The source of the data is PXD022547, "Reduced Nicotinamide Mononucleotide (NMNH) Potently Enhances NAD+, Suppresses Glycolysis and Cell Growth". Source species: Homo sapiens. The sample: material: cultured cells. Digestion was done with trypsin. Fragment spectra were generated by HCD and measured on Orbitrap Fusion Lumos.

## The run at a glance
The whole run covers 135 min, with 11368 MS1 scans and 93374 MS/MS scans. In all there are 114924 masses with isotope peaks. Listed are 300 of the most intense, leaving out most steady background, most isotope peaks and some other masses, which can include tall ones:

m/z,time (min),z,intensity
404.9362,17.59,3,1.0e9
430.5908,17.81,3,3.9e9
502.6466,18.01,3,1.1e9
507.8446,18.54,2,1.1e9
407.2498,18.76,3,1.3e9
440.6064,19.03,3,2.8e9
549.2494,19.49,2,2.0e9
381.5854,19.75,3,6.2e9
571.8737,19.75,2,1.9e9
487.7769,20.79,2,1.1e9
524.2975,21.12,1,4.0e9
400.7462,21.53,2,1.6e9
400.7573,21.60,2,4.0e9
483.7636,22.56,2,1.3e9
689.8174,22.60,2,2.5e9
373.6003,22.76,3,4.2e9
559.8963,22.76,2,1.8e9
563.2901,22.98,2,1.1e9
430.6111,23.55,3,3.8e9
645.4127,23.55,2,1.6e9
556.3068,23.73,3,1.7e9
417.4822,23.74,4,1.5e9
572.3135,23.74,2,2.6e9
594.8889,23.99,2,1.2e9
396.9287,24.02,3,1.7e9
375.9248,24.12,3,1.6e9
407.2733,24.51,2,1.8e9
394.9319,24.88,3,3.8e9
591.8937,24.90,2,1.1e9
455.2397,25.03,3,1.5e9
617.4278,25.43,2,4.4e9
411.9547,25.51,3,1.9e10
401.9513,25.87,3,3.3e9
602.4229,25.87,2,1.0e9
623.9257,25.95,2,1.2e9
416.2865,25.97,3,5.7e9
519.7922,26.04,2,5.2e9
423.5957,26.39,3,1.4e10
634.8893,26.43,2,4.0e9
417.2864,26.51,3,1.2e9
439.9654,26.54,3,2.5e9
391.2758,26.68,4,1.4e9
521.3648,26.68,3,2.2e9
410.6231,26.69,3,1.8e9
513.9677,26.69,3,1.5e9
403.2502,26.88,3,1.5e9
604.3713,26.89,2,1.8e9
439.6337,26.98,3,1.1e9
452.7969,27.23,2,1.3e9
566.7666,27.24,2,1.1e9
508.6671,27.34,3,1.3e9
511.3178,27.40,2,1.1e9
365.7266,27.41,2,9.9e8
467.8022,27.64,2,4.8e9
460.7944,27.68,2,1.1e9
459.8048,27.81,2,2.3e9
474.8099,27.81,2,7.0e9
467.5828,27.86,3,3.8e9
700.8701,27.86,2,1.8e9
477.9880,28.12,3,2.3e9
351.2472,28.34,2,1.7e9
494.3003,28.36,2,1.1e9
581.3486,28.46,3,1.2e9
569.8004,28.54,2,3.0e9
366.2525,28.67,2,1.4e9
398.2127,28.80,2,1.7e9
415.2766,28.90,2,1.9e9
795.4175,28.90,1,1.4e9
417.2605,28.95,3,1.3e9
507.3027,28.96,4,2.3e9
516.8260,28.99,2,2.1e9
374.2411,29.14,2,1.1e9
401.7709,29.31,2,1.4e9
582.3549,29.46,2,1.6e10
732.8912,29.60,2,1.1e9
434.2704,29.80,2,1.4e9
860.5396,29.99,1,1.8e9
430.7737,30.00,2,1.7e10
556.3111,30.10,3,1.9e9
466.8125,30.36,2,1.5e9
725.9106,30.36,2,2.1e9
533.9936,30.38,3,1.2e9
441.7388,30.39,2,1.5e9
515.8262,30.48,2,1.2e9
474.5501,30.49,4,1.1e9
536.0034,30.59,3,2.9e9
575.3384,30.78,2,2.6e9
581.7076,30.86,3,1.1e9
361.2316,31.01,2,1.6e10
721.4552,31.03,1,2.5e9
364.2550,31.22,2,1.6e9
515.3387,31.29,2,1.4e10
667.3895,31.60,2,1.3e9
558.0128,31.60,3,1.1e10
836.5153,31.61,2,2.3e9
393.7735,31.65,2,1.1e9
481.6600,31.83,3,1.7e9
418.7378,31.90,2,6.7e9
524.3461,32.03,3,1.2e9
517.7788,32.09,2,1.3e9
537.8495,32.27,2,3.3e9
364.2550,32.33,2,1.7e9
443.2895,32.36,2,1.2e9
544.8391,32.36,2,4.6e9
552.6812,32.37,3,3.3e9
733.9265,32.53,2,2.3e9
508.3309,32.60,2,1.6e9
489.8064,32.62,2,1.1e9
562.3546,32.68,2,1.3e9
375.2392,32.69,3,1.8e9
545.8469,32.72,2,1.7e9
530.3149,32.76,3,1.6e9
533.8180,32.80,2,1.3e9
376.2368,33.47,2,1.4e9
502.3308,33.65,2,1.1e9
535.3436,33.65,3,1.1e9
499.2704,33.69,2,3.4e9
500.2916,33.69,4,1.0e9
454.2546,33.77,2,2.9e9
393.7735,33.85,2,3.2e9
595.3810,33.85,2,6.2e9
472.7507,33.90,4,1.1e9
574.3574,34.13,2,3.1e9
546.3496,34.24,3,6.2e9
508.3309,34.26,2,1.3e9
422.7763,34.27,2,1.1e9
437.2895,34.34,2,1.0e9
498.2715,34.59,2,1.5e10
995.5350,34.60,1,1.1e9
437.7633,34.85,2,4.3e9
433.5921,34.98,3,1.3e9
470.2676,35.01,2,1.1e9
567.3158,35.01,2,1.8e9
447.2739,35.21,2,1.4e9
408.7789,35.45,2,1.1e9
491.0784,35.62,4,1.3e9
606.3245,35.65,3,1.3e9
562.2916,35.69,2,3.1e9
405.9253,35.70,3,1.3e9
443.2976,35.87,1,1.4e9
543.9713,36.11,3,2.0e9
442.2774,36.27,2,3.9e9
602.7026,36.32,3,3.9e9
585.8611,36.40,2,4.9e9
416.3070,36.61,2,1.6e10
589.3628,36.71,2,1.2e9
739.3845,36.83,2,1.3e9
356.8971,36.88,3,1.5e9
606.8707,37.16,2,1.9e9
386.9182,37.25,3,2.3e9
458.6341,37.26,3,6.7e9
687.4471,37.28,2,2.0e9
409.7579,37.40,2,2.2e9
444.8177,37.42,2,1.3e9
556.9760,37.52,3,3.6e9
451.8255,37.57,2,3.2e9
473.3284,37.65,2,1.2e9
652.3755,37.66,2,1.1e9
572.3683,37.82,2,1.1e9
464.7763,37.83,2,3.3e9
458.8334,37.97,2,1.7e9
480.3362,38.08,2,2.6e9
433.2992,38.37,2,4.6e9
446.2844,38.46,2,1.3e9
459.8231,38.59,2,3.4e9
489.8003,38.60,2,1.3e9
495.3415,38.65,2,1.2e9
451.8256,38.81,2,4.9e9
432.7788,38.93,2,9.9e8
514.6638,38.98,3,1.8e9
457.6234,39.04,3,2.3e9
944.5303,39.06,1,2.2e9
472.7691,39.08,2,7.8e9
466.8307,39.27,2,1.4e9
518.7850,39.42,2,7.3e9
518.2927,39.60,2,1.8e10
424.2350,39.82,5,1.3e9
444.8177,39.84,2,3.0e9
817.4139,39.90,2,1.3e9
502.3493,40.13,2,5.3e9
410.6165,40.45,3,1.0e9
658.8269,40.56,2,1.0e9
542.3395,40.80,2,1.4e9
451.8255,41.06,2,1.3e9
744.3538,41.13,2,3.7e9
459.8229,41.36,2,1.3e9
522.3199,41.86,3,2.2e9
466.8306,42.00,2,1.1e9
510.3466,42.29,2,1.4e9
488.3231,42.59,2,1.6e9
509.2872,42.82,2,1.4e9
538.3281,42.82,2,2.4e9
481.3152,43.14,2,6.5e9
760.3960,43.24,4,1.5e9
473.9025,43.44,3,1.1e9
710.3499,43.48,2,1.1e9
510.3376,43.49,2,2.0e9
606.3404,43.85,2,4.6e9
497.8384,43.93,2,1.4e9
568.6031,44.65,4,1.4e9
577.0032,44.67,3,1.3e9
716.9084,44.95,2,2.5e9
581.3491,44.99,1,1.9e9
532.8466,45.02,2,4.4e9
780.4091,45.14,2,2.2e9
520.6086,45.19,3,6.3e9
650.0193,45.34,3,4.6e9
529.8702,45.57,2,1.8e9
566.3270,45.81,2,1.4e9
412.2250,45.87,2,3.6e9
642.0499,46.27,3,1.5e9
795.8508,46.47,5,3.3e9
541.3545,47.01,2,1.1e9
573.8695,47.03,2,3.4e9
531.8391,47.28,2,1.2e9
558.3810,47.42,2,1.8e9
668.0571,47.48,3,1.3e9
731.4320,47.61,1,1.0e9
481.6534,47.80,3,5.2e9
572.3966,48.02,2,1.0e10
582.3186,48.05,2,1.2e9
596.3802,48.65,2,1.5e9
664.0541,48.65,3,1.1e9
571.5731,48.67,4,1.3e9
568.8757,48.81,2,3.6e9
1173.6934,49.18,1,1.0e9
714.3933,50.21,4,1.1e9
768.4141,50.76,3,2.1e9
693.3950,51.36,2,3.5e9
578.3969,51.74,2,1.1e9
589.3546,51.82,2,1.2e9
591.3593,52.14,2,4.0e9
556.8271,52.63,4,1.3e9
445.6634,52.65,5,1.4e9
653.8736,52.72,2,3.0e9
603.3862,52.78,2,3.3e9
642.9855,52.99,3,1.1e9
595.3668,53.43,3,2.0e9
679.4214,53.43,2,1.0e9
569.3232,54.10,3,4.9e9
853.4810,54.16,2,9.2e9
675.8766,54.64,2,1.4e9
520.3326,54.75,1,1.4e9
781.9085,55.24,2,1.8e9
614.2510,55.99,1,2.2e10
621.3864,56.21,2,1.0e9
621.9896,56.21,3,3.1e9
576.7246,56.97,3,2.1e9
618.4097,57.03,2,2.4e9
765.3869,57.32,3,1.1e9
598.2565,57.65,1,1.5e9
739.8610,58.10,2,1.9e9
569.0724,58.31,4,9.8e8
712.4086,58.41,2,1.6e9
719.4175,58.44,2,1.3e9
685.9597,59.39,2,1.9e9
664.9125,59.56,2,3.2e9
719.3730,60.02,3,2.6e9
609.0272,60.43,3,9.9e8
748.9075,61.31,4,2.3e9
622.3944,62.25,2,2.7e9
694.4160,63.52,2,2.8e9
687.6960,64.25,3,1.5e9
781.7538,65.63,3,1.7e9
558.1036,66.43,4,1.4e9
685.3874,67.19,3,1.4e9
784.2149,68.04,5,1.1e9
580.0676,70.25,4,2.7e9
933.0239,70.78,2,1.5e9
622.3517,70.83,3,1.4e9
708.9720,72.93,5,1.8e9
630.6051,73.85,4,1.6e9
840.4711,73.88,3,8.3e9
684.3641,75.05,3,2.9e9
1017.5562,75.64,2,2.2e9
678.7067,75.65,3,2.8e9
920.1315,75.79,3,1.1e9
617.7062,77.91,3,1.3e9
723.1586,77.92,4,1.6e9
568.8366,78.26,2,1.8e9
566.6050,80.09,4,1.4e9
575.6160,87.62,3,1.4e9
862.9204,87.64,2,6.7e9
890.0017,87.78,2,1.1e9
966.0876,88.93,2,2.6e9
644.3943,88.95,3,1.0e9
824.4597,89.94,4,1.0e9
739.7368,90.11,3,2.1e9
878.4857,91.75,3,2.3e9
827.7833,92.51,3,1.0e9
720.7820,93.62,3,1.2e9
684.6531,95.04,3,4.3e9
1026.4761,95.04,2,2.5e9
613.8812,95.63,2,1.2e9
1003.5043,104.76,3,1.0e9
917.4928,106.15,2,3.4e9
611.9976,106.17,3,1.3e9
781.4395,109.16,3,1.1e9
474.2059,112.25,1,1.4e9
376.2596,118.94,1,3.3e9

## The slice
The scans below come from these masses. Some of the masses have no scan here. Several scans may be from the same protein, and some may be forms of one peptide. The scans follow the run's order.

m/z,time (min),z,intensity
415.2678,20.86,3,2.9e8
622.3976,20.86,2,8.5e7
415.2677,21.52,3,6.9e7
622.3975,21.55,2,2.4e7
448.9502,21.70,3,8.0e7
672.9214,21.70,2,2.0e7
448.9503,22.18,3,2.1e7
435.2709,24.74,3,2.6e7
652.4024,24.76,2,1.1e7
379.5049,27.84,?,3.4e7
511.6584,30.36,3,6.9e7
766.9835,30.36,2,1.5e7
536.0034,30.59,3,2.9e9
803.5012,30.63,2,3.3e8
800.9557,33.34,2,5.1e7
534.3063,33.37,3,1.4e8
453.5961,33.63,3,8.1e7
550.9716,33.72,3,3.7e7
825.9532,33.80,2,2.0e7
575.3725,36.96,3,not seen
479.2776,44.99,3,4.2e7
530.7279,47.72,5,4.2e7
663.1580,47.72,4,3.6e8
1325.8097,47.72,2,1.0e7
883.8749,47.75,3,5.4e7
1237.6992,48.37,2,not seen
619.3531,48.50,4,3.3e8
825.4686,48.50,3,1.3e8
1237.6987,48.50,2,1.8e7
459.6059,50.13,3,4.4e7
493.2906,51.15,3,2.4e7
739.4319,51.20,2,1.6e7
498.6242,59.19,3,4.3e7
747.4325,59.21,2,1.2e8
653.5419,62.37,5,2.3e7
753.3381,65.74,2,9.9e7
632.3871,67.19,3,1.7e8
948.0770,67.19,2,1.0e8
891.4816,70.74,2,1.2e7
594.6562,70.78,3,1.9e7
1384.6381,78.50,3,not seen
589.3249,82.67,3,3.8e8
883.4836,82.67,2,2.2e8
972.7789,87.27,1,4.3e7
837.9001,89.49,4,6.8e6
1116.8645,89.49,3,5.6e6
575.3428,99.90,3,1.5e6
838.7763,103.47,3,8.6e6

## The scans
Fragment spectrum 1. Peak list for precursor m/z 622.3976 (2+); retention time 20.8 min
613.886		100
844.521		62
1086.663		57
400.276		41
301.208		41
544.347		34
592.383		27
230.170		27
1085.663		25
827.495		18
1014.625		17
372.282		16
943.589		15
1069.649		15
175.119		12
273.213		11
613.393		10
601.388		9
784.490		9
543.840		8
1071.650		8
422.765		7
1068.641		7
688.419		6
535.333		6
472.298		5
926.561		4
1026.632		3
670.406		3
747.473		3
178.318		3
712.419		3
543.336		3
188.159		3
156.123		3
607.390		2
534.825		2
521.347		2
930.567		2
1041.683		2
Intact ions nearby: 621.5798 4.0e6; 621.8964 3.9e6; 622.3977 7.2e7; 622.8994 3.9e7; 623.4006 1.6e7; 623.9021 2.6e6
Candidate: [TMT6plex]-AVPSQK[TMT6plex]R [0.98]
Annotated peaks: parent-NH3²⁺ (613.886), y5 (844.521), b2 (400.276), b1 (301.208), intact tag (230.170), y5-NH3 (827.495), a2 (372.282), y6 (943.589), y1 (175.119), a1 (273.213), parent-H2O²⁺ (613.393), y5²⁺ (422.765), y6²⁺ (472.298), y6-NH3 (926.561), PSQK[TMT6plex] internal (670.406), y4 (747.473), b5 (712.419)

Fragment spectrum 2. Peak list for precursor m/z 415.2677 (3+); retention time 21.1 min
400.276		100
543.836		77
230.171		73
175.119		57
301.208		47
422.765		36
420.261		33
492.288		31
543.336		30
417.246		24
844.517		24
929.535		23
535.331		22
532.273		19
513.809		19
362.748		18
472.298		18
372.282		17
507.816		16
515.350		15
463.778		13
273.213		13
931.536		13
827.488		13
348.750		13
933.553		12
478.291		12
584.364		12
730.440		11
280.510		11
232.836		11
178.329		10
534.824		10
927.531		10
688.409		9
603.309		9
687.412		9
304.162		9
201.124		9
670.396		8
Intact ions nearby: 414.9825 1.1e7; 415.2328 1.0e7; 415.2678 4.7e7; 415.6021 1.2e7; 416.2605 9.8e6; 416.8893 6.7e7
The same neutral mass as scan 1, at another charge and at about the same time. Shared peaks include scan 1's b1, b2, y1, y5, y5²⁺ and y6²⁺.
Candidate: [TMT6plex]-AVPSQK[TMT6plex]R [0.95]
Annotated peaks: b2 (400.276), intact tag (230.171), y1 (175.119), b1 (301.208), y5²⁺ (422.765), y5 (844.517), y6²⁺ (472.298), a2 (372.282), y2-NH3 (515.350), a1 (273.213), y5-NH3 (827.488), b4 (584.364), y4-NH3 (730.440)

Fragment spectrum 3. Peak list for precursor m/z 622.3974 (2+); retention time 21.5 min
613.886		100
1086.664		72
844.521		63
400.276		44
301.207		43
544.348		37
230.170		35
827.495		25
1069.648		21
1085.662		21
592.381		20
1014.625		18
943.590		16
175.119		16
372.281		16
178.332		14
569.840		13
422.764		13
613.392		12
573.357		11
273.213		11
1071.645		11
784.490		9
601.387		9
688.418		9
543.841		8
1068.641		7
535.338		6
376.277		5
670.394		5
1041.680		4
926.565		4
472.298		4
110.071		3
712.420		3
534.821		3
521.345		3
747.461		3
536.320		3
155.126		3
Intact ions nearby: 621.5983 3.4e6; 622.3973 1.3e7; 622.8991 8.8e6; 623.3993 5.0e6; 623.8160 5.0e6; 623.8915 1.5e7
Same precursor as scan 1. Shared peaks include that scan's b2, b5, y1, y4, y5, y5²⁺, y6 and y6²⁺.
Candidate: [TMT6plex]-AVPSQK[TMT6plex]R [0.95]
Annotated peaks: parent-NH3²⁺ (613.886), y5 (844.521), b2 (400.276), b1 (301.207), intact tag (230.170), y5-NH3 (827.495), y6 (943.590), y1 (175.119), a2 (372.281), y5²⁺ (422.764), parent-H2O²⁺ (613.392), SQK[TMT6plex] internal (573.357), a1 (273.213), b6²⁺ (535.338), y6-NH3 (926.565), y6²⁺ (472.298), b5 (712.420), y4 (747.461)

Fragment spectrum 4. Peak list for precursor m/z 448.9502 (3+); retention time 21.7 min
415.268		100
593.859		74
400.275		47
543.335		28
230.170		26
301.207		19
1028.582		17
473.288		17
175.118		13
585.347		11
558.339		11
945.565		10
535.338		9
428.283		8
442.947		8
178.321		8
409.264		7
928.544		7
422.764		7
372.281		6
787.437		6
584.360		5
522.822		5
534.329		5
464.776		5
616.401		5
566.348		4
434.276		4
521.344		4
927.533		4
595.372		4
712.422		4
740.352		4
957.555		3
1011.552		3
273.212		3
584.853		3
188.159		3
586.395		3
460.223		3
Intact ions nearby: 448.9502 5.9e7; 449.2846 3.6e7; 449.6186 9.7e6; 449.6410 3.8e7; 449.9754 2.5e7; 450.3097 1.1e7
Compared with scan 2, the neutral mass is about 101.05 Da heavier. Recurring here: that scan's b1, b2 and b4. Moved by the same mass, divided by the ion's charge: scan 2's y5 to 945.565 (y6 here), y5²⁺ to 473.288 (y6²⁺ here), y6²⁺ to 522.822 (y7²⁺ here).
Candidate: [TMT6plex]-AVPSQK[TMT6plex]RT [0.90]
Annotated peaks: b2 (400.275), intact tag (230.170), b1 (301.207), y6²⁺ (473.288), y6 (945.565), b6²⁺ (535.338), parent-H2O³⁺ (442.947), y6-NH3 (928.544), a2 (372.281), b4 (584.360), y7²⁺ (522.822), y6-NH3²⁺ (464.776), y3-NH3 (616.401), b4-H2O (566.348), b5 (712.422), a1 (273.212)

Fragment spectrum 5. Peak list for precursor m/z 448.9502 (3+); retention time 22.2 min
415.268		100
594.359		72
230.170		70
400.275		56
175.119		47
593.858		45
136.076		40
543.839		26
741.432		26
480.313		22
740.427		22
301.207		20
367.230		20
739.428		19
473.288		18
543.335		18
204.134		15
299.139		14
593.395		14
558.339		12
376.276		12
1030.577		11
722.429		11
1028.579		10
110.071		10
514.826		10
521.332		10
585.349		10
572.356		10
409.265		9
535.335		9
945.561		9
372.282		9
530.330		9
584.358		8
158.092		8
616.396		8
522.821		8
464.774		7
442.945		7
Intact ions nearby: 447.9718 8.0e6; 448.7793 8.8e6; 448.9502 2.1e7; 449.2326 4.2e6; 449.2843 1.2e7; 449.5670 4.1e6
Same precursor as scan 4 and at about the same time. Recurring here: scan 4's b1, b2, b4, y6, y6²⁺ and y7²⁺.
Candidate: [TMT6plex]-AVPSQK[TMT6plex]RT [0.75] or none of these [0.25]
Annotated peaks: intact tag (230.170), b2 (400.275), b1 (301.207), y6²⁺ (473.288), y6 (945.561), a2 (372.282), b4 (584.358), y3-NH3 (616.396), y7²⁺ (522.821), y6-NH3²⁺ (464.774), parent-H2O³⁺ (442.945)

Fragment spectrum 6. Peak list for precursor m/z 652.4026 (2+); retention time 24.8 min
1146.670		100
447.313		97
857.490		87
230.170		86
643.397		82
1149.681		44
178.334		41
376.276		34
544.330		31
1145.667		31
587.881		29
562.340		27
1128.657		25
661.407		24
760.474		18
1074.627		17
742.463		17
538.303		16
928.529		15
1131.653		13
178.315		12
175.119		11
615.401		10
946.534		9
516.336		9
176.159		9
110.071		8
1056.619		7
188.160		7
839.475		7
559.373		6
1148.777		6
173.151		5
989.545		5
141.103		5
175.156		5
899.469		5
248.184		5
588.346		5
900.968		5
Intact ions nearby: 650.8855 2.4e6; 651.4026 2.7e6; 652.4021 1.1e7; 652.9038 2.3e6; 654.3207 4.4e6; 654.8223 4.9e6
Candidate: EGK[TMT6plex]VVDAK[TMT6plex] [0.99]
Annotated peaks: y2 (447.313), b6 (857.490), intact tag (230.170), b4 (643.397), y1 (376.276), b3 (544.330), y7²⁺ (587.881), y3 (562.340), y4 (661.407), y5 (760.474), b5 (742.463), b7 (928.529), a4 (615.401), a3 (516.336), b6-H2O (839.475), y6²⁺ (559.373)

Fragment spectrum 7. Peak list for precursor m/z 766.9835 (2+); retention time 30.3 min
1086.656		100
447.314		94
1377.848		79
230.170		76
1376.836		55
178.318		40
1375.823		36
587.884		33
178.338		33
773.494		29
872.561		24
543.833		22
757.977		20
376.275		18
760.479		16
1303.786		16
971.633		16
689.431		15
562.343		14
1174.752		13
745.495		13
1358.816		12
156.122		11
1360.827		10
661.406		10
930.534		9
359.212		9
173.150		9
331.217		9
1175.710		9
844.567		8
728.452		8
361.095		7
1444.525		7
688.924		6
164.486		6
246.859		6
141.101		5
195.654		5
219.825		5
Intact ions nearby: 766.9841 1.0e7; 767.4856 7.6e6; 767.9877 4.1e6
Compared with scan 6, the neutral mass is about 229.16 Da heavier. The peaks in common include scan 6's y1, y2, y3, y4, y5 and y7²⁺. Moved by the same mass: scan 6's b3 to 773.494, b4 to 872.561, b5 to 971.633, b6 to 1086.656.
Candidate: [TMT6plex]-EGK[TMT6plex]VVDAK[TMT6plex] [0.99]
Annotated peaks: b6 (1086.656), y2 (447.314), intact tag (230.170), y7²⁺ (587.884), b3 (773.494), b4 (872.561), b6²⁺ (543.833), parent-H2O²⁺ (757.977), y1 (376.275), y5 (760.479), b5 (971.633), y3 (562.343), y7 (1174.752), a3 (745.495), y4 (661.406), b1 (359.212), a1 (331.217), a4 (844.567)

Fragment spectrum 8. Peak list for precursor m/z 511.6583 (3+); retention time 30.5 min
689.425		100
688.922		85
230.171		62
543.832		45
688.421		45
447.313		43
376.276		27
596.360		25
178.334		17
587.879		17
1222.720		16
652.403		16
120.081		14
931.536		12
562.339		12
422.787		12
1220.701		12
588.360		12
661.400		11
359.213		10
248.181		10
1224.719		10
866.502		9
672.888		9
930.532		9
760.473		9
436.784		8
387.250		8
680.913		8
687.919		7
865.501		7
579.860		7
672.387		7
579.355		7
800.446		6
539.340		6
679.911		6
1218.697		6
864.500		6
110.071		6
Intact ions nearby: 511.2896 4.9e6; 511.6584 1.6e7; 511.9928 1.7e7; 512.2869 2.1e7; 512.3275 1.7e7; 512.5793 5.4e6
The same neutral mass as scan 7, in a different charge state and at about the same time. Recurring here: that scan's b1, b6²⁺, y1, y2, y3, y5 and y7²⁺.
Candidate: [TMT6plex]-EGK[TMT6plex]VVDAK[TMT6plex] [0.99]
Annotated peaks: intact tag (230.171), b6²⁺ (543.832), y2 (447.313), y1 (376.276), y7²⁺ (587.879), y3 (562.339), b1 (359.213), y5 (760.473), b4²⁺ (436.784), b3²⁺ (387.250), b7²⁺ 13C (579.860), b7²⁺ (579.355)

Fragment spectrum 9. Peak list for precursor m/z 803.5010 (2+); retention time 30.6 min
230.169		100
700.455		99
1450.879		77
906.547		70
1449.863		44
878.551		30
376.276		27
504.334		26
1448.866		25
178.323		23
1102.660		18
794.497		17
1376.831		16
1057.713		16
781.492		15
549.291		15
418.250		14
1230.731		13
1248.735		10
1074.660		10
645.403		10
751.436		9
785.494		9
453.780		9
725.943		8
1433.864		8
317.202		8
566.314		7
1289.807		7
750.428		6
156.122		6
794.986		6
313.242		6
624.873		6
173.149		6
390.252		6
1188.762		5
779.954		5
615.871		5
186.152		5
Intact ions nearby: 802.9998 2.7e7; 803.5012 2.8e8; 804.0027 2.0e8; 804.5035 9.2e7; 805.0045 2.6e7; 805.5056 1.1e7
Candidate: [TMT6plex]-STMK[TMT6plex]PVQK[TMT6plex] [0.99]
Annotated peaks: intact tag (230.169), y4 (700.455), b4 (906.547), a4 (878.551), y1 (376.276), y2 (504.334), b6 (1102.660), parent-H2O²⁺ (794.497), y5 (1057.713), b3 (549.291), b2 (418.250), b7 (1230.731), y7²⁺ (645.403), b4²⁺ (453.780), b1 (317.202), y7 (1289.807), parent-NH3²⁺ (794.986), a2 (390.252), y6 (1188.762), b7²⁺ (615.871)

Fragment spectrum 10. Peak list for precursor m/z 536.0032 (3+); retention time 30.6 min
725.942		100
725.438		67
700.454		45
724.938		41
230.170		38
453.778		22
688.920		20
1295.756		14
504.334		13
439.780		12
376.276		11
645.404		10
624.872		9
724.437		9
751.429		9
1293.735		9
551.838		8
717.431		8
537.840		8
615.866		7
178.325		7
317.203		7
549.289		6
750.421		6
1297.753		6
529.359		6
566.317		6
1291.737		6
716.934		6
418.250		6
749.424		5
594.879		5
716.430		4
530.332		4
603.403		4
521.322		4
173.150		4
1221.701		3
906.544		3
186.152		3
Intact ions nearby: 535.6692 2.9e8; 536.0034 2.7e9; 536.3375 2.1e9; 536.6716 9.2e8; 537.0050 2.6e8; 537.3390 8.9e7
The same neutral mass as scan 9, at another charge and at about the same time. Recurring here: that scan's b3, b4, b4²⁺, b7²⁺, y1, y2, y4 and y7²⁺.
Candidate: [TMT6plex]-STMK[TMT6plex]PVQK[TMT6plex] [0.99]
Annotated peaks: y4 (700.454), intact tag (230.170), b4²⁺ (453.778), y2 (504.334), y1 (376.276), y7²⁺ (645.404), b6²⁺ (551.838), b7²⁺ (615.866), b1 (317.203), b3 (549.289), y5²⁺ (529.359), b2 (418.250), y6²⁺ (594.879), parent-NH3³⁺ (530.332), y3 (603.403), b4 (906.544)

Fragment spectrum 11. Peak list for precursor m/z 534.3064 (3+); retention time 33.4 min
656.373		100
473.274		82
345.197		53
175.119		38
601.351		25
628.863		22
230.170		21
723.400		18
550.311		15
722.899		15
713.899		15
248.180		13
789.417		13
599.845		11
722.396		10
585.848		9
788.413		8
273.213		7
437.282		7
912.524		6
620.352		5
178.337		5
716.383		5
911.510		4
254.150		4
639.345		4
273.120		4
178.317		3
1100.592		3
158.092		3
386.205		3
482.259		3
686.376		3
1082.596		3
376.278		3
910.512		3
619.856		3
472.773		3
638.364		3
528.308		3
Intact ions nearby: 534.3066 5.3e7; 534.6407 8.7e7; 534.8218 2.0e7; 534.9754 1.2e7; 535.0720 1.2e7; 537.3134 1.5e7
Candidate: [TMT6plex]-N[Deamidated]QK[TMT6plex]DPGVLDR [0.98]
Annotated peaks: y6 (656.373), b4²⁺ (473.274), b1 (345.197), y1 (175.119), QK[TMT6plex]D internal (601.351), y9²⁺ (628.863), intact tag (230.170), b6²⁺ (550.311), b9²⁺ (713.899), b7²⁺ (599.845), y9-NH3²⁺ (620.352), PGV internal (254.150), y6-NH3 (639.345), y2-NH3 (273.120), y1-NH3 (158.092), y7²⁺ (386.205), PGVLD internal (482.259), b6-NH3 (1082.596), y9-H2O²⁺ (619.856), y6-H2O (638.364), parent-H2O³⁺ (528.308)

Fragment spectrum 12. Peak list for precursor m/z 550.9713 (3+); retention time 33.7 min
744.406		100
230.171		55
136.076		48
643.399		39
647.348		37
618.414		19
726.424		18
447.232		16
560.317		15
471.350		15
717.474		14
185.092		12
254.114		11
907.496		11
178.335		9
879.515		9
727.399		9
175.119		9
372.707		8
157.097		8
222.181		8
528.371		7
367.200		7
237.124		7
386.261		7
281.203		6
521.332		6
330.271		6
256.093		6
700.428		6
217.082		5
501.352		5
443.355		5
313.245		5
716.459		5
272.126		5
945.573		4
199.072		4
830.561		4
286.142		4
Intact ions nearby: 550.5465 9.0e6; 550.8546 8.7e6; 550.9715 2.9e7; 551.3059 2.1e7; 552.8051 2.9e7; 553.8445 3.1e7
Candidate: K[TMT6plex]LGDTYPSISNAR [0.98]
Annotated peaks: y7 (744.406), intact tag (230.171), imm. Y (136.076), b4 (643.399), y6 (647.348), y4 (447.232), y5 (560.317), b2 (471.350), PS internal (185.092), y1 (175.119), y7²⁺ (372.707), PS-CO internal (157.097), b3 (528.371), a1 (330.271), DT internal (217.082), a2 (443.355), DT-H2O internal (199.072), LGD internal (286.142)

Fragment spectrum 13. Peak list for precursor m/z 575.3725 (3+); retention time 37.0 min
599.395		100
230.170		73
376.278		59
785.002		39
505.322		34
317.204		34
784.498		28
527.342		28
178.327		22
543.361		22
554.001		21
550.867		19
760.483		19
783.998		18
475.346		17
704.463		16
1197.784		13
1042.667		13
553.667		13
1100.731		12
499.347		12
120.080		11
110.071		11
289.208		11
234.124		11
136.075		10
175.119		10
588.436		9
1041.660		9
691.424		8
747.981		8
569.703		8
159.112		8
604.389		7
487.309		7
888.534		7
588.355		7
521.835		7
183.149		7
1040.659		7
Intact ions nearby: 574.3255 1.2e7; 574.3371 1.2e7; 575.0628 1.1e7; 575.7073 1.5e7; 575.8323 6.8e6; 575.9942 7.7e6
Candidate: [TMT6plex]-SPLPPGNVK[TMT6plex]K[TMT6plex] [0.90]
Annotated peaks: y7²⁺ (599.395), intact tag (230.170), y1 (376.278), b1 (317.204), b3 (527.342), y6²⁺ (550.867), y9²⁺ (704.463), y7 (1197.784), y6 (1100.731), a3 (499.347), a1 (289.208), parent-NH3³⁺ (569.703)

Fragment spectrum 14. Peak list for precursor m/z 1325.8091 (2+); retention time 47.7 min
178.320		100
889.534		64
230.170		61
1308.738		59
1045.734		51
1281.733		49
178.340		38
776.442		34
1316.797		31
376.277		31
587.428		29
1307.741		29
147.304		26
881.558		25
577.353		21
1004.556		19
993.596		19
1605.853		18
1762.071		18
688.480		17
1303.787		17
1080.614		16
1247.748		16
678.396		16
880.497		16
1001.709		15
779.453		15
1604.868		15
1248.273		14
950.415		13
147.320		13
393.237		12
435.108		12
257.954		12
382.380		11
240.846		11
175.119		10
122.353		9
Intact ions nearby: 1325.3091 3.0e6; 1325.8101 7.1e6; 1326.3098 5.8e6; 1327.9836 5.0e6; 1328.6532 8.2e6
Candidate: [TMT6plex]-K[TMT6plex]TK[TMT6plex]PYIQVDIGGGQTK[TMT6plex] selected as M+1 [0.85] or none of these [0.15]
Annotated peaks: y7 (889.534), intact tag (230.170), b3 (1045.734), y6 (776.442), parent-NH3²⁺ (1316.797), y1 (376.277), b1 (587.428), y8 (1004.556), b2 (688.480), y13 (1604.868)

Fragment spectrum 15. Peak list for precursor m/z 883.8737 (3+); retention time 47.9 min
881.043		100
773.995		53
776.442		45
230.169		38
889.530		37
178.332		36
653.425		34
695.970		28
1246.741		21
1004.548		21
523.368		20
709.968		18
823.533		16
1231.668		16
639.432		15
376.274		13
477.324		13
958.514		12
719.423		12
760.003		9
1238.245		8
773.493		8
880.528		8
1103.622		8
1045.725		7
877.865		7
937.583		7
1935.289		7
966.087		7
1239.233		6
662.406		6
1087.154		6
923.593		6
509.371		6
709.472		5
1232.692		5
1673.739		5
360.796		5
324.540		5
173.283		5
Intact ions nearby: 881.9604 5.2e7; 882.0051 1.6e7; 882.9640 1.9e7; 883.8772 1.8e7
Candidate: [TMT6plex]-K[TMT6plex]TK[TMT6plex]PYIQVDIGGGQTK[TMT6plex] [0.99]
Annotated peaks: b9²⁺ (881.043), b7²⁺ (773.995), y6 (776.442), intact tag (230.169), y7 (889.530), b5²⁺ (653.425), y8 (1004.548), b3²⁺ (523.368), b6²⁺ (709.968), b8²⁺ (823.533), y10 (1231.668), y1 (376.274), y2 (477.324), y5 (719.423), y9 (1103.622), b3 (1045.725), parent-H2O³⁺ (877.865), b10²⁺ (937.583), b11²⁺ (966.087), y4 (662.406), b14²⁺ (1087.154)

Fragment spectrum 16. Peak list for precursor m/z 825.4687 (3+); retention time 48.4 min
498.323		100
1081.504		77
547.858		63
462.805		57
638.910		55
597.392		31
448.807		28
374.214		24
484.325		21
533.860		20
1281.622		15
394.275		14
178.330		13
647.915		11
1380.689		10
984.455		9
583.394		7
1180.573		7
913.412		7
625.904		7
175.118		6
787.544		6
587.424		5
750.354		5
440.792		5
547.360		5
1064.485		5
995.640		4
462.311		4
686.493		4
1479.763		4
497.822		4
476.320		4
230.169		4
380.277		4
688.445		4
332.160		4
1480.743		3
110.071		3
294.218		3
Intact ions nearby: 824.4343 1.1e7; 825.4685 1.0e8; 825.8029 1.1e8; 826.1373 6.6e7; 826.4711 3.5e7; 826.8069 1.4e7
Candidate: [TMT6plex]-K[TMT6plex]VTHAVVTVPAYFNDAQR [0.99]
Annotated peaks: b5²⁺ (498.323), y9 (1081.504), b6²⁺ (547.858), b4²⁺ (462.805), b8-H2O²⁺ (638.910), b7²⁺ (597.392), y3 (374.214), y11 (1281.622), b3²⁺ (394.275), b8²⁺ (647.915), y12 (1380.689), y8 (984.455), y10 (1180.573), y7 (913.412), y1 (175.118), b3 (787.544), b1 (587.424), y6 (750.354), y9-NH3 (1064.485), b5 (995.640), b2 (686.493), y13 (1479.763), intact tag (230.169), b9-H2O²⁺ (688.445), PAY internal (332.160), imm. H (110.071), b1²⁺ (294.218)

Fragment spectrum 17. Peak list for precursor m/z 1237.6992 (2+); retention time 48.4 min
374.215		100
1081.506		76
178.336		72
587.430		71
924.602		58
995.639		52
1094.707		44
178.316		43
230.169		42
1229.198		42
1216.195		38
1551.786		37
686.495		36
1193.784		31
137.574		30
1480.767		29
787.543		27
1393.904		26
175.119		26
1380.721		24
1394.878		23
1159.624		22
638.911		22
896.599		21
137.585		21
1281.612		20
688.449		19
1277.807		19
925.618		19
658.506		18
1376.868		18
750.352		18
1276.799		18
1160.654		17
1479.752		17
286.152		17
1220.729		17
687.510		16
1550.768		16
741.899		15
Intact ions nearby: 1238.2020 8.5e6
The same neutral mass as scan 16, in a different charge state and at about the same time. Recurring here: that scan's b3, b5, y1, y3, y6, y9, y11 and y13.
Candidate: [TMT6plex]-K[TMT6plex]VTHAVVTVPAYFNDAQR [0.99]
Annotated peaks: y3 (374.215), y9 (1081.506), b1 (587.430), b4 (924.602), b5 (995.639), b6 (1094.707), intact tag (230.169), parent-NH3²⁺ (1229.198), b2 (686.495), b7 (1193.784), y13 13C (1480.767), b3 (787.543), b9 (1393.904), y1 (175.119), y11 (1281.612), b9-H2O²⁺ (688.449), b8-NH3 (1277.807), a2 (658.506), b9-NH3 (1376.868), y6 (750.352), y13 (1479.752), y2-NH3 (286.152)

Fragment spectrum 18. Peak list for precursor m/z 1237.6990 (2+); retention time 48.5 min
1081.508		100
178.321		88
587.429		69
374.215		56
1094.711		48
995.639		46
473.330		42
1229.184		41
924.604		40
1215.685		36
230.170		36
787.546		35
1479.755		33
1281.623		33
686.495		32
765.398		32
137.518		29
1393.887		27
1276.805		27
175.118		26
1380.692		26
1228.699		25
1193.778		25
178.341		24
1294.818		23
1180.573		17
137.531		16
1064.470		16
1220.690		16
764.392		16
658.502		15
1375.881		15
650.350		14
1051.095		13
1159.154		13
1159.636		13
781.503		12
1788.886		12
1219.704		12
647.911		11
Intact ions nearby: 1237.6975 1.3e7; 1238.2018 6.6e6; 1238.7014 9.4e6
Same precursor as scan 17 and at about the same time. Recurring here: that scan's b6, b7, b9, y1, y3, y9, y11 and y13.
Candidate: [TMT6plex]-K[TMT6plex]VTHAVVTVPAYFNDAQR [0.99]
Annotated peaks: y9 (1081.508), b1 (587.429), y3 (374.215), b6 (1094.711), b5 (995.639), parent-NH3²⁺ (1229.184), b4 (924.604), intact tag (230.170), b3 (787.546), y13 (1479.755), y11 (1281.623), b2 (686.495), b9 (1393.887), b8-H2O (1276.805), y1 (175.118), y12 (1380.692), parent-H2O²⁺ (1228.699), b7 (1193.778), b8 (1294.818), y10 (1180.573), y9-NH3 (1064.470), a2 (658.502), b9-H2O (1375.881), b15²⁺ (1051.095), b11²⁺ (781.503), y16 (1788.886)

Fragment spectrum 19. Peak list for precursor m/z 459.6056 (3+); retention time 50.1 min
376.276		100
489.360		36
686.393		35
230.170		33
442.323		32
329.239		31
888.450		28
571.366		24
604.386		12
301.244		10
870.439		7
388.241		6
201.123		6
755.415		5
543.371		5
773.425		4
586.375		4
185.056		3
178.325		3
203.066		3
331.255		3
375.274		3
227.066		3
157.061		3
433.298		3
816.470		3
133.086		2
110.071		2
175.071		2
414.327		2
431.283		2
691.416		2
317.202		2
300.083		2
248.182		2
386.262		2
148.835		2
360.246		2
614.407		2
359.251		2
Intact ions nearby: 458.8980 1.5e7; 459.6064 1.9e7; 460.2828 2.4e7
Candidate: [TMT6plex]-VLEDSDLK[TMT6plex] [0.99]
Annotated peaks: y1 (376.276), y2 (489.360), b4 (686.393), intact tag (230.170), b2 (442.323), b1 (329.239), b6 (888.450), b3 (571.366), y3 (604.386), a1 (301.244), b6-H2O (870.439), b5-H2O (755.415), a3 (543.371), b5 (773.425), y3-H2O (586.375), DS-H2O internal (185.056), DS internal (203.066), DS-CO internal (175.071), a2 (414.327), y4 (691.416), y1-NH3 (359.251)

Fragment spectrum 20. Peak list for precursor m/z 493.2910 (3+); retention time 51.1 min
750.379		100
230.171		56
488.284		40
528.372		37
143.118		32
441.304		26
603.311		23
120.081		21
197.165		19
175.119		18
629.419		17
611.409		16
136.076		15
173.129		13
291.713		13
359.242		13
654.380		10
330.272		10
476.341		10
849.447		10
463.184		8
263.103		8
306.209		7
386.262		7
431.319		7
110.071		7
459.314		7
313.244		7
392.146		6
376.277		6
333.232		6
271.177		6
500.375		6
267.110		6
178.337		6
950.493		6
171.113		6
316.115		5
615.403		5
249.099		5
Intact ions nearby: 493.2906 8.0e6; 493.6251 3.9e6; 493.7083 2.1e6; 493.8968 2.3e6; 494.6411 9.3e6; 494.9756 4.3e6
Candidate: GLK[TMT6plex]TVFDEAIR [0.99]
Annotated peaks: y6 (750.379), intact tag (230.171), y4 (488.284), b3 (528.372), a2 (143.118), K[TMT6plex]T-H2O internal (441.304), y5 (603.311), imm. F (120.081), y1 (175.119), b4 (629.419), b4-H2O (611.409), y3 (359.242), y9²⁺ (654.380), y7 (849.447), FDEA internal (463.184), FD internal (263.103), b4-H2O²⁺ (306.209), K[TMT6plex]T-CO internal (431.319), K[TMT6plex]T internal (459.314), FDE internal (392.146), y2-NH3 (271.177), a3 (500.375), y8 (950.493), b2 (171.113), DEA internal (316.115)

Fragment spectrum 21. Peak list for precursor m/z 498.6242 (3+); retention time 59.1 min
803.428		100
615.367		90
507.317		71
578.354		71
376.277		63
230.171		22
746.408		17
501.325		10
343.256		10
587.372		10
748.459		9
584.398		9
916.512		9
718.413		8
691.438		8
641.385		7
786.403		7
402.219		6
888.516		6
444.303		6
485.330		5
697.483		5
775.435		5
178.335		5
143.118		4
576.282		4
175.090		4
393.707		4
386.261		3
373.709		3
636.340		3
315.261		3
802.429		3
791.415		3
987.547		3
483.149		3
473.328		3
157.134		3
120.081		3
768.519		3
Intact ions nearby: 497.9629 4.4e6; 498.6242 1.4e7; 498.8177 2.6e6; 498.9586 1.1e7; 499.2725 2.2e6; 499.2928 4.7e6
Candidate: [TMT6plex]-ITGNMGLAMK[TMT6plex] [0.99]
Annotated peaks: b6 (803.428), b4 (615.367), y2 (507.317), y3 (578.354), y1 (376.277), intact tag (230.171), b5 (746.408), b3 (501.325), b1 (343.256), a4 (587.372), y5 (748.459), b7 (916.512), a5 (718.413), y4 (691.438), b6-NH3 (786.403), a7 (888.516), b2 (444.303), a6 (775.435), a1 (315.261), b8 (987.547), a3 (473.328)

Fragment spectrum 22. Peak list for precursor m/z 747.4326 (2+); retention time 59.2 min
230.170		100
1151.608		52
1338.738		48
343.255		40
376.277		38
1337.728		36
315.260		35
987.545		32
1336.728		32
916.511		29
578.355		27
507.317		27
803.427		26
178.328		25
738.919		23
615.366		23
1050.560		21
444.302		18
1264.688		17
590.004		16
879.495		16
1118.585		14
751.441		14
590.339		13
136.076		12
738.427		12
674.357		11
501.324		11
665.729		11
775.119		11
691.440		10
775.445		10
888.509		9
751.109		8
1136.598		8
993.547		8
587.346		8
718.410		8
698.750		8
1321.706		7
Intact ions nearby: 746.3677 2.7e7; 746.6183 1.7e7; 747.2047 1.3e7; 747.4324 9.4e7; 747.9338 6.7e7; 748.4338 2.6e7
The same neutral mass as scan 21, in a different charge state and at about the same time. Shared peaks include scan 21's b4, b6, b7, b8, y1, y2, y3 and y4.
Candidate: [TMT6plex]-ITGNMGLAMK[TMT6plex] [0.99]
Annotated peaks: intact tag (230.170), y9 (1151.608), b1 (343.255), y1 (376.277), a1 (315.260), b8 (987.545), b7 (916.511), y3 (578.355), y2 (507.317), b6 (803.427), parent-NH3²⁺ (738.919), b4 (615.366), y8 (1050.560), b2 (444.302), y6 (879.495), b9 (1118.585), parent-H2O²⁺ (738.427), b3 (501.324), y4 (691.440), y7 (993.547)

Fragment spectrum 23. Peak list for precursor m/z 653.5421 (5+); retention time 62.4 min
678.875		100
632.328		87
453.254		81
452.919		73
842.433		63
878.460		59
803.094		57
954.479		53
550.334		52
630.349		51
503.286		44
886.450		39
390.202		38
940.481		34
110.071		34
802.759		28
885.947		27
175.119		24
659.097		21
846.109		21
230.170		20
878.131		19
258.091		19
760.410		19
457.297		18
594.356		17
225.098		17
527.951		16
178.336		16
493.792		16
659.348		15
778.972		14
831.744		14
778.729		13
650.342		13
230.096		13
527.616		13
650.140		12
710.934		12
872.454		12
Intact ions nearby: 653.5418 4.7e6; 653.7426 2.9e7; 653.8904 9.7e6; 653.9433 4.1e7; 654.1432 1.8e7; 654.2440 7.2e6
Candidate: [TMT6plex]-C[Carbamidomethyl]LEPEGAAELRLDSHPC[Carbamidomethyl]LEVTAAALRR [0.90]
Annotated peaks: y12²⁺ (678.875), b3 (632.328), y12³⁺ 13C (453.254), y12³⁺ (452.919), b13²⁺ (842.433), y22³⁺ 13C (803.094), b15²⁺ (954.479), y10²⁺ (550.334), y11²⁺ (630.349), b2 (503.286), b14²⁺ 13C (886.450), b1 (390.202), imm. H (110.071), y22³⁺ (802.759), b14²⁺ (885.947), y1 (175.119), intact tag (230.170), y24³⁺ (878.131), PC[Carbamidomethyl] internal (258.091), SH internal (225.098), y14³⁺ 13C (527.951), y9²⁺ (493.792), parent-NH3⁵⁺ 13C (650.342), PC[Carbamidomethyl]-CO internal (230.096), y14³⁺ (527.616), parent-NH3⁵⁺ (650.140)

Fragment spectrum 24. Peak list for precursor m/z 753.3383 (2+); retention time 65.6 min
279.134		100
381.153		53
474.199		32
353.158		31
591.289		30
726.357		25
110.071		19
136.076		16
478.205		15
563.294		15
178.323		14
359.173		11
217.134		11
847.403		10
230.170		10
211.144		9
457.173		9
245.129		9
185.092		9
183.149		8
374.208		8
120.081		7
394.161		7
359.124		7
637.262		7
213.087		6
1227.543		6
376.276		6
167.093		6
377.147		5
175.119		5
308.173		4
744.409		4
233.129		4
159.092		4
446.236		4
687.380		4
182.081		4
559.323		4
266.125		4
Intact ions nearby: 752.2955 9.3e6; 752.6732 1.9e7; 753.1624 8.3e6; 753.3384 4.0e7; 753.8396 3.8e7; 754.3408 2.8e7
Candidate: no reliable match

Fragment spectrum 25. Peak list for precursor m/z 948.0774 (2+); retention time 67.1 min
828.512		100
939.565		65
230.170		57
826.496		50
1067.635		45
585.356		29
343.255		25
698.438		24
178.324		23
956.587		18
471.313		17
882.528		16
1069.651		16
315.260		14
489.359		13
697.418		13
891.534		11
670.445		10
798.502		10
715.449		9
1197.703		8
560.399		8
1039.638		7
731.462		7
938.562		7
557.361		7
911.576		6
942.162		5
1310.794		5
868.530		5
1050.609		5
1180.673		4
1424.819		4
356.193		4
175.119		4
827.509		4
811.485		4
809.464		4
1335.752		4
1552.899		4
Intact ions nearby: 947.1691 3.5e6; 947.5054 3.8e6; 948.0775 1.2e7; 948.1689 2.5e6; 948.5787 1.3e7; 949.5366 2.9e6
Candidate: [TMT6plex]-LQNLQLQPGNAK[TMT6plex]L [0.99]
Annotated peaks: y6 (828.512), b6 (939.565), intact tag (230.170), b5 (826.496), b7 (1067.635), b3 (585.356), b1 (343.255), b4 (698.438), y7 (956.587), b2 (471.313), b12²⁺ (882.528), y8 (1069.651), a1 (315.260), y2 (489.359), PGNAK[TMT6plex] internal (697.418), a4 (670.445), a5 (798.502), y9 (1197.703), y3 (560.399), a7 (1039.638), y5 (731.462), a3 (557.361), y10 (1310.794), b7-NH3 (1050.609), y9-NH3 (1180.673), y11 (1424.819), QNL internal (356.193), y6-NH3 (811.485), b5-NH3 (809.464), b10 (1335.752), y12 (1552.899)

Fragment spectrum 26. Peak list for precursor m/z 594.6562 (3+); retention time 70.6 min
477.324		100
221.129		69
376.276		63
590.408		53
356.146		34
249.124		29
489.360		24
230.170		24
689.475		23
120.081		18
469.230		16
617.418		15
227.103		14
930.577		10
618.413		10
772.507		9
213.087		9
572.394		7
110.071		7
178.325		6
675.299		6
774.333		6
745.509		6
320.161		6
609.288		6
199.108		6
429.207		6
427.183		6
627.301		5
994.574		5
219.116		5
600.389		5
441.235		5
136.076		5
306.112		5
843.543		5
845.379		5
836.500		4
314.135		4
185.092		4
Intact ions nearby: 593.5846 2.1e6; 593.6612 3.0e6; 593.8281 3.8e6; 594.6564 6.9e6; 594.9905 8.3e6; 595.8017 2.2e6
Candidate: TFAPEEISAM[Oxidation]VLTK[TMT6plex] [0.99]
Annotated peaks: y2 (477.324), a2 (221.129), y1 (376.276), y3 (590.408), PEE internal (356.146), b2 (249.124), intact tag (230.170), y4 (689.475), imm. F (120.081), PEEI internal (469.230), PE internal (227.103), y7-CH4SO (930.577), y3-H2O (572.394), b6 (675.299), b3 (320.161), PE-CO internal (199.108), APEE internal (427.183), PEEISA internal (627.301), y7 (994.574), SAM[Oxidation] internal (306.112)

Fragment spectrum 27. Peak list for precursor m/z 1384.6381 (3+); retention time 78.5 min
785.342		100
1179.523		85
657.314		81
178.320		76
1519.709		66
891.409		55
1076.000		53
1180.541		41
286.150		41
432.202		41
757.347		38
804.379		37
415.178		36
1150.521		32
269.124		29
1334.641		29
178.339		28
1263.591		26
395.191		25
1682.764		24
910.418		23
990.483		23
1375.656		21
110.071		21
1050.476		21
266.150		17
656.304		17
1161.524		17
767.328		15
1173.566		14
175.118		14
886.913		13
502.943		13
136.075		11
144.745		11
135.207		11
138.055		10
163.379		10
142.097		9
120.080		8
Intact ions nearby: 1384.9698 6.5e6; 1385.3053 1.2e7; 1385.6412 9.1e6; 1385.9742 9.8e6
Candidate: ERPGSEEPPAEPVSFYTQPFSHYGQALC[Carbamidomethyl]VSFPQPC[Carbamidomethyl]R [0.99]
Annotated peaks: b7 (785.342), b11 (1179.523), y5 (657.314), y13 (1519.709), y7 (891.409), y18²⁺ (1076.000), b2 (286.150), y3 (432.202), a7 (757.347), y6 (804.379), y3-NH3 (415.178), y9 (1150.521), b2-NH3 (269.124), y11 (1334.641), y10 (1263.591), EPPA internal (395.191), y14 (1682.764), y15²⁺ (910.418), y8 (990.483), b13 (1375.656), imm. H (110.071), b10 (1050.476), PPA internal (266.150), b6 (656.304), b11-H2O (1161.524), b7-H2O (767.328), y1 (175.118), b16²⁺ (886.913), imm. Y (136.075), imm. F (120.080)

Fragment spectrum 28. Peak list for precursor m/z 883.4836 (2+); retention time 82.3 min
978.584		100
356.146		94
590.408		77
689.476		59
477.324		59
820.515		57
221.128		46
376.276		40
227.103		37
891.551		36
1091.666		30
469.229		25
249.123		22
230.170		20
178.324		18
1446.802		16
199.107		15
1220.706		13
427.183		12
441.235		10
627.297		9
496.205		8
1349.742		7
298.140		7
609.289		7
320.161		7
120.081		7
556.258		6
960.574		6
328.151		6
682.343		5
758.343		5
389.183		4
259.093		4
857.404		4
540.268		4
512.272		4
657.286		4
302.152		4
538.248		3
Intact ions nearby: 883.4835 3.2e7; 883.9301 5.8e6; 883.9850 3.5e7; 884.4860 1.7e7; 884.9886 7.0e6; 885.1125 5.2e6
Against scan 26, this peptide measures about 15.99 Da lighter. Recurring here: that scan's b2, b3, y1, y2, y3 and y4. Moved by the same mass: scan 26's y7 to 978.584.
Candidate: TFAPEEISAMVLTK[TMT6plex] [0.99]
Annotated peaks: y7 (978.584), PEE internal (356.146), y3 (590.408), y4 (689.476), y2 (477.324), y5 (820.515), a2 (221.128), y1 (376.276), PE internal (227.103), y6 (891.551), y8 (1091.666), PEEI internal (469.229), b2 (249.123), intact tag (230.170), y11 (1446.802), PE-CO internal (199.107), y9 (1220.706), APEE internal (427.183), PEEISA internal (627.297), y10 (1349.742), APE internal (298.140), b3 (320.161), imm. F (120.081), PEEIS internal (556.258), y7-H2O (960.574), SAMV internal (389.183), EE internal (259.093), b8-H2O (857.404), b6-H2O (657.286), b3-H2O (302.152)

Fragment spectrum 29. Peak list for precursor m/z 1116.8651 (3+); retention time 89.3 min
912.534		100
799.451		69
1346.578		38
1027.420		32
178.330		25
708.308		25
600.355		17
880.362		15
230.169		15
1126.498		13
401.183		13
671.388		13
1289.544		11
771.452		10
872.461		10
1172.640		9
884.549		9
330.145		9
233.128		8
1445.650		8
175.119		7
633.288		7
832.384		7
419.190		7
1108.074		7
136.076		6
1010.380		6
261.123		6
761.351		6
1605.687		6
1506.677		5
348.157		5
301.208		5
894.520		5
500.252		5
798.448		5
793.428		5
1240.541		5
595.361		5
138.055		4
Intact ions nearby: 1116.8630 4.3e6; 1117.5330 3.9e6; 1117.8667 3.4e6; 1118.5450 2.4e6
Candidate: [TMT6plex]-ALADAQIPYSAVDQAC[Carbamidomethyl]VGYVFGDSTC[Carbamidomethyl]GQR [0.99]
Annotated peaks: b7 (912.534), b6 (799.451), y12 (1346.578), y9 (1027.420), y6 (708.308), b4 (600.355), y8 (880.362), intact tag (230.169), y10 (1126.498), b5 (671.388), y11 (1289.544), a6 (771.452), b9 (1172.640), PYS-H2O internal (330.145), PY-CO internal (233.128), y13 (1445.650), y1 (175.119), PYSAVD internal (633.288), PYSA internal (419.190), imm. Y (136.076), y9-NH3 (1010.380), PY internal (261.123), y14 (1605.687), PYS internal (348.157), b1 (301.208), b7-H2O (894.520)

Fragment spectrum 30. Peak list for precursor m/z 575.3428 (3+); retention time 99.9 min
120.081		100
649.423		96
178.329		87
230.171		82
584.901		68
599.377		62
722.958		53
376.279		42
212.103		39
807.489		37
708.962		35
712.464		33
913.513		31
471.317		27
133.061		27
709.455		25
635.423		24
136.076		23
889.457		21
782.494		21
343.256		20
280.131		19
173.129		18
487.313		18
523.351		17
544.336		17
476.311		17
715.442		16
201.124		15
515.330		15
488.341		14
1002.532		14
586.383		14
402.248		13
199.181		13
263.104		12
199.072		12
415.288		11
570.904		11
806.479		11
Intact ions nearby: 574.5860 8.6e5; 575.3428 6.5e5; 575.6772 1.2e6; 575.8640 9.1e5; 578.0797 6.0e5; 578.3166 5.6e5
Candidate: [TMT6plex]-IQQLVK[TMT6plex]EFFN [0.99]
Annotated peaks: imm. F (120.081), b7²⁺ (649.423), intact tag (230.171), b6²⁺ (584.901), b3 (599.377), b8²⁺ (722.958), b4 (712.464), y5 (913.513), b2 (471.317), y1 (133.061), b1 (343.256), y2 (280.131), K[TMT6plex]E internal (487.313), VK[TMT6plex]E internal (586.383), y2-NH3 (263.104)

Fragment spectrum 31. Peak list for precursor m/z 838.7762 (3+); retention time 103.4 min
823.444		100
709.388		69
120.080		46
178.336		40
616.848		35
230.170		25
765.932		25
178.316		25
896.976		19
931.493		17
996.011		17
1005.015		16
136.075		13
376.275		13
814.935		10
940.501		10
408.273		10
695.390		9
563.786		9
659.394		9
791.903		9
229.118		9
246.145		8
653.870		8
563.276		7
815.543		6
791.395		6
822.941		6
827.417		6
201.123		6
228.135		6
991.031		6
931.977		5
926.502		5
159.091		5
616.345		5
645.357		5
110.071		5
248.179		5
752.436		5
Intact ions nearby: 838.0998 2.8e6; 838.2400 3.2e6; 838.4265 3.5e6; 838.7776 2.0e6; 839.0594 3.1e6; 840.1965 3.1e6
Candidate: [TMT6plex]-K[TMT6plex]LDTNSDGQLDFSEFLNL [0.99]
Annotated peaks: b11²⁺ (823.444), b9²⁺ (709.388), imm. F (120.080), b7²⁺ (616.848), intact tag (230.170), b10²⁺ (765.932), b12²⁺ (896.976), b13-H2O²⁺ (931.493), b14-H2O²⁺ (996.011), b14²⁺ (1005.015), b11-NH3²⁺ (814.935), b13²⁺ (940.501), b3²⁺ (408.273), y2-NH3 (229.118), y2 (246.145), b3 (815.543), y2-H2O (228.135), b13-NH3²⁺ (931.977), b8²⁺ (645.357)

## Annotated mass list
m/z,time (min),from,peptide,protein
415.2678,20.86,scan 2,[TMT6plex]-AVPSQK[TMT6plex]R,S100A11
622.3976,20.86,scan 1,[TMT6plex]-AVPSQK[TMT6plex]R,S100A11
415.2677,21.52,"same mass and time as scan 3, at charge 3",[TMT6plex]-AVPSQK[TMT6plex]R,S100A11
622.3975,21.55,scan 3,[TMT6plex]-AVPSQK[TMT6plex]R,S100A11
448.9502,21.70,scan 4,[TMT6plex]-AVPSQK[TMT6plex]RT,S100A11
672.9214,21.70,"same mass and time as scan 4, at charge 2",[TMT6plex]-AVPSQK[TMT6plex]RT,S100A11
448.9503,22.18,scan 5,[TMT6plex]-AVPSQK[TMT6plex]RT (uncertain),"S100A11, if the peptide is right"
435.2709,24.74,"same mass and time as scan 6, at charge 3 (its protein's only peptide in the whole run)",EGK[TMT6plex]VVDAK[TMT6plex],RBBP4 (rests on one peptide)
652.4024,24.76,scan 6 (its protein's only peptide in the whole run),EGK[TMT6plex]VVDAK[TMT6plex],RBBP4 (rests on one peptide)
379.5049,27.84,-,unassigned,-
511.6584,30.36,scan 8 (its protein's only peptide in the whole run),[TMT6plex]-EGK[TMT6plex]VVDAK[TMT6plex],RBBP4 (rests on one peptide)
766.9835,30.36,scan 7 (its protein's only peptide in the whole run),[TMT6plex]-EGK[TMT6plex]VVDAK[TMT6plex],RBBP4 (rests on one peptide)
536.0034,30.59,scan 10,[TMT6plex]-STMK[TMT6plex]PVQK[TMT6plex],HSPA5
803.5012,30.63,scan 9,[TMT6plex]-STMK[TMT6plex]PVQK[TMT6plex],HSPA5
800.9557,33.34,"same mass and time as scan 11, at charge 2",[TMT6plex]-N[Deamidated]QK[TMT6plex]DPGVLDR,S100A11
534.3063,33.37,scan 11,[TMT6plex]-N[Deamidated]QK[TMT6plex]DPGVLDR,S100A11
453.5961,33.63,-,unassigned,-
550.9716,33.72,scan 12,K[TMT6plex]LGDTYPSISNAR,RNPEP
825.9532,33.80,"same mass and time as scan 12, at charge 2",K[TMT6plex]LGDTYPSISNAR,RNPEP
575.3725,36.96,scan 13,[TMT6plex]-SPLPPGNVK[TMT6plex]K[TMT6plex],RNPEP
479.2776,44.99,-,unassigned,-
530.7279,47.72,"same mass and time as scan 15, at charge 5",[TMT6plex]-K[TMT6plex]TK[TMT6plex]PYIQVDIGGGQTK[TMT6plex],HSPA5
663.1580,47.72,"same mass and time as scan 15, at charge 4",[TMT6plex]-K[TMT6plex]TK[TMT6plex]PYIQVDIGGGQTK[TMT6plex],HSPA5
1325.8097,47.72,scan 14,[TMT6plex]-K[TMT6plex]TK[TMT6plex]PYIQVDIGGGQTK[TMT6plex] selected as M+1,HSPA5
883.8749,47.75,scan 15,[TMT6plex]-K[TMT6plex]TK[TMT6plex]PYIQVDIGGGQTK[TMT6plex],HSPA5
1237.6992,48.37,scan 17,[TMT6plex]-K[TMT6plex]VTHAVVTVPAYFNDAQR,HSPA5
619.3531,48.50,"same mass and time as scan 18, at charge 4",[TMT6plex]-K[TMT6plex]VTHAVVTVPAYFNDAQR,HSPA5
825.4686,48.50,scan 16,[TMT6plex]-K[TMT6plex]VTHAVVTVPAYFNDAQR,HSPA5
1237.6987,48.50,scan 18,[TMT6plex]-K[TMT6plex]VTHAVVTVPAYFNDAQR,HSPA5
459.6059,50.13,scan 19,[TMT6plex]-VLEDSDLK[TMT6plex],HSPA5
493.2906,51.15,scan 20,GLK[TMT6plex]TVFDEAIR,RAC1 (or a close relative)
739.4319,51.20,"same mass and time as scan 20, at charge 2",GLK[TMT6plex]TVFDEAIR,RAC1 (or a close relative)
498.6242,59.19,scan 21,[TMT6plex]-ITGNMGLAMK[TMT6plex],SCP2
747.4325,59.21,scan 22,[TMT6plex]-ITGNMGLAMK[TMT6plex],SCP2
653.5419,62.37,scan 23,[TMT6plex]-C[Carbamidomethyl]LEPEGAAELRLDSHPC[Carbamidomethyl]LEVTAAALRR,RNPEP
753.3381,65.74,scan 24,unassigned,-
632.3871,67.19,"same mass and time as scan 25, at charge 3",[TMT6plex]-LQNLQLQPGNAK[TMT6plex]L,SCP2
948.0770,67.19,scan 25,[TMT6plex]-LQNLQLQPGNAK[TMT6plex]L,SCP2
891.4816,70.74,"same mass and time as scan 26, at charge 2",TFAPEEISAM[Oxidation]VLTK[TMT6plex],HSPA5
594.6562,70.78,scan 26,TFAPEEISAM[Oxidation]VLTK[TMT6plex],HSPA5
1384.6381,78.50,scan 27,ERPGSEEPPAEPVSFYTQPFSHYGQALC[Carbamidomethyl]VSFPQPC[Carbamidomethyl]R,RNPEP
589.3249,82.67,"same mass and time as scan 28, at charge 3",TFAPEEISAMVLTK[TMT6plex],HSPA5
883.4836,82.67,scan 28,TFAPEEISAMVLTK[TMT6plex],HSPA5
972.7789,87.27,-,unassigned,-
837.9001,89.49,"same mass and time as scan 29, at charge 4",[TMT6plex]-ALADAQIPYSAVDQAC[Carbamidomethyl]VGYVFGDSTC[Carbamidomethyl]GQR,SCP2
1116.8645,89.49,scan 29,[TMT6plex]-ALADAQIPYSAVDQAC[Carbamidomethyl]VGYVFGDSTC[Carbamidomethyl]GQR,SCP2
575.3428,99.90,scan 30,[TMT6plex]-IQQLVK[TMT6plex]EFFN,HSPA5
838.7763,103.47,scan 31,[TMT6plex]-K[TMT6plex]LDTNSDGQLDFSEFLNL,S100A11

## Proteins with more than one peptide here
- Scans 1, 2, 3, 4, 11 and 31: 4 peptides of Protein S100-A11 (S100A11, P31949). These scans cover residues 53-62, 66-83 and 98-105 of its 105 residues. Scan 5 may belong here too.
- Scans 9, 10, 14, 15, 16, 17, 18, 19, 26, 28 and 30: 6 peptides of Endoplasmic reticulum chaperone BiP (HSPA5, P11021). These scans cover residues 123-152, 164-181, 337-352 and 371-380 of its 654 residues.
- Scans 12, 13, 23 and 27: 4 peptides of Aminopeptidase B (RNPEP, Q9H4A4). These scans cover residues 69-131 and 546-567 of its 650 residues.
- Scans 21, 22, 25 and 29: 3 peptides of Sterol carrier protein 2 (SCP2, P22307). These scans cover residues 46-74 and 525-547 of its 547 residues.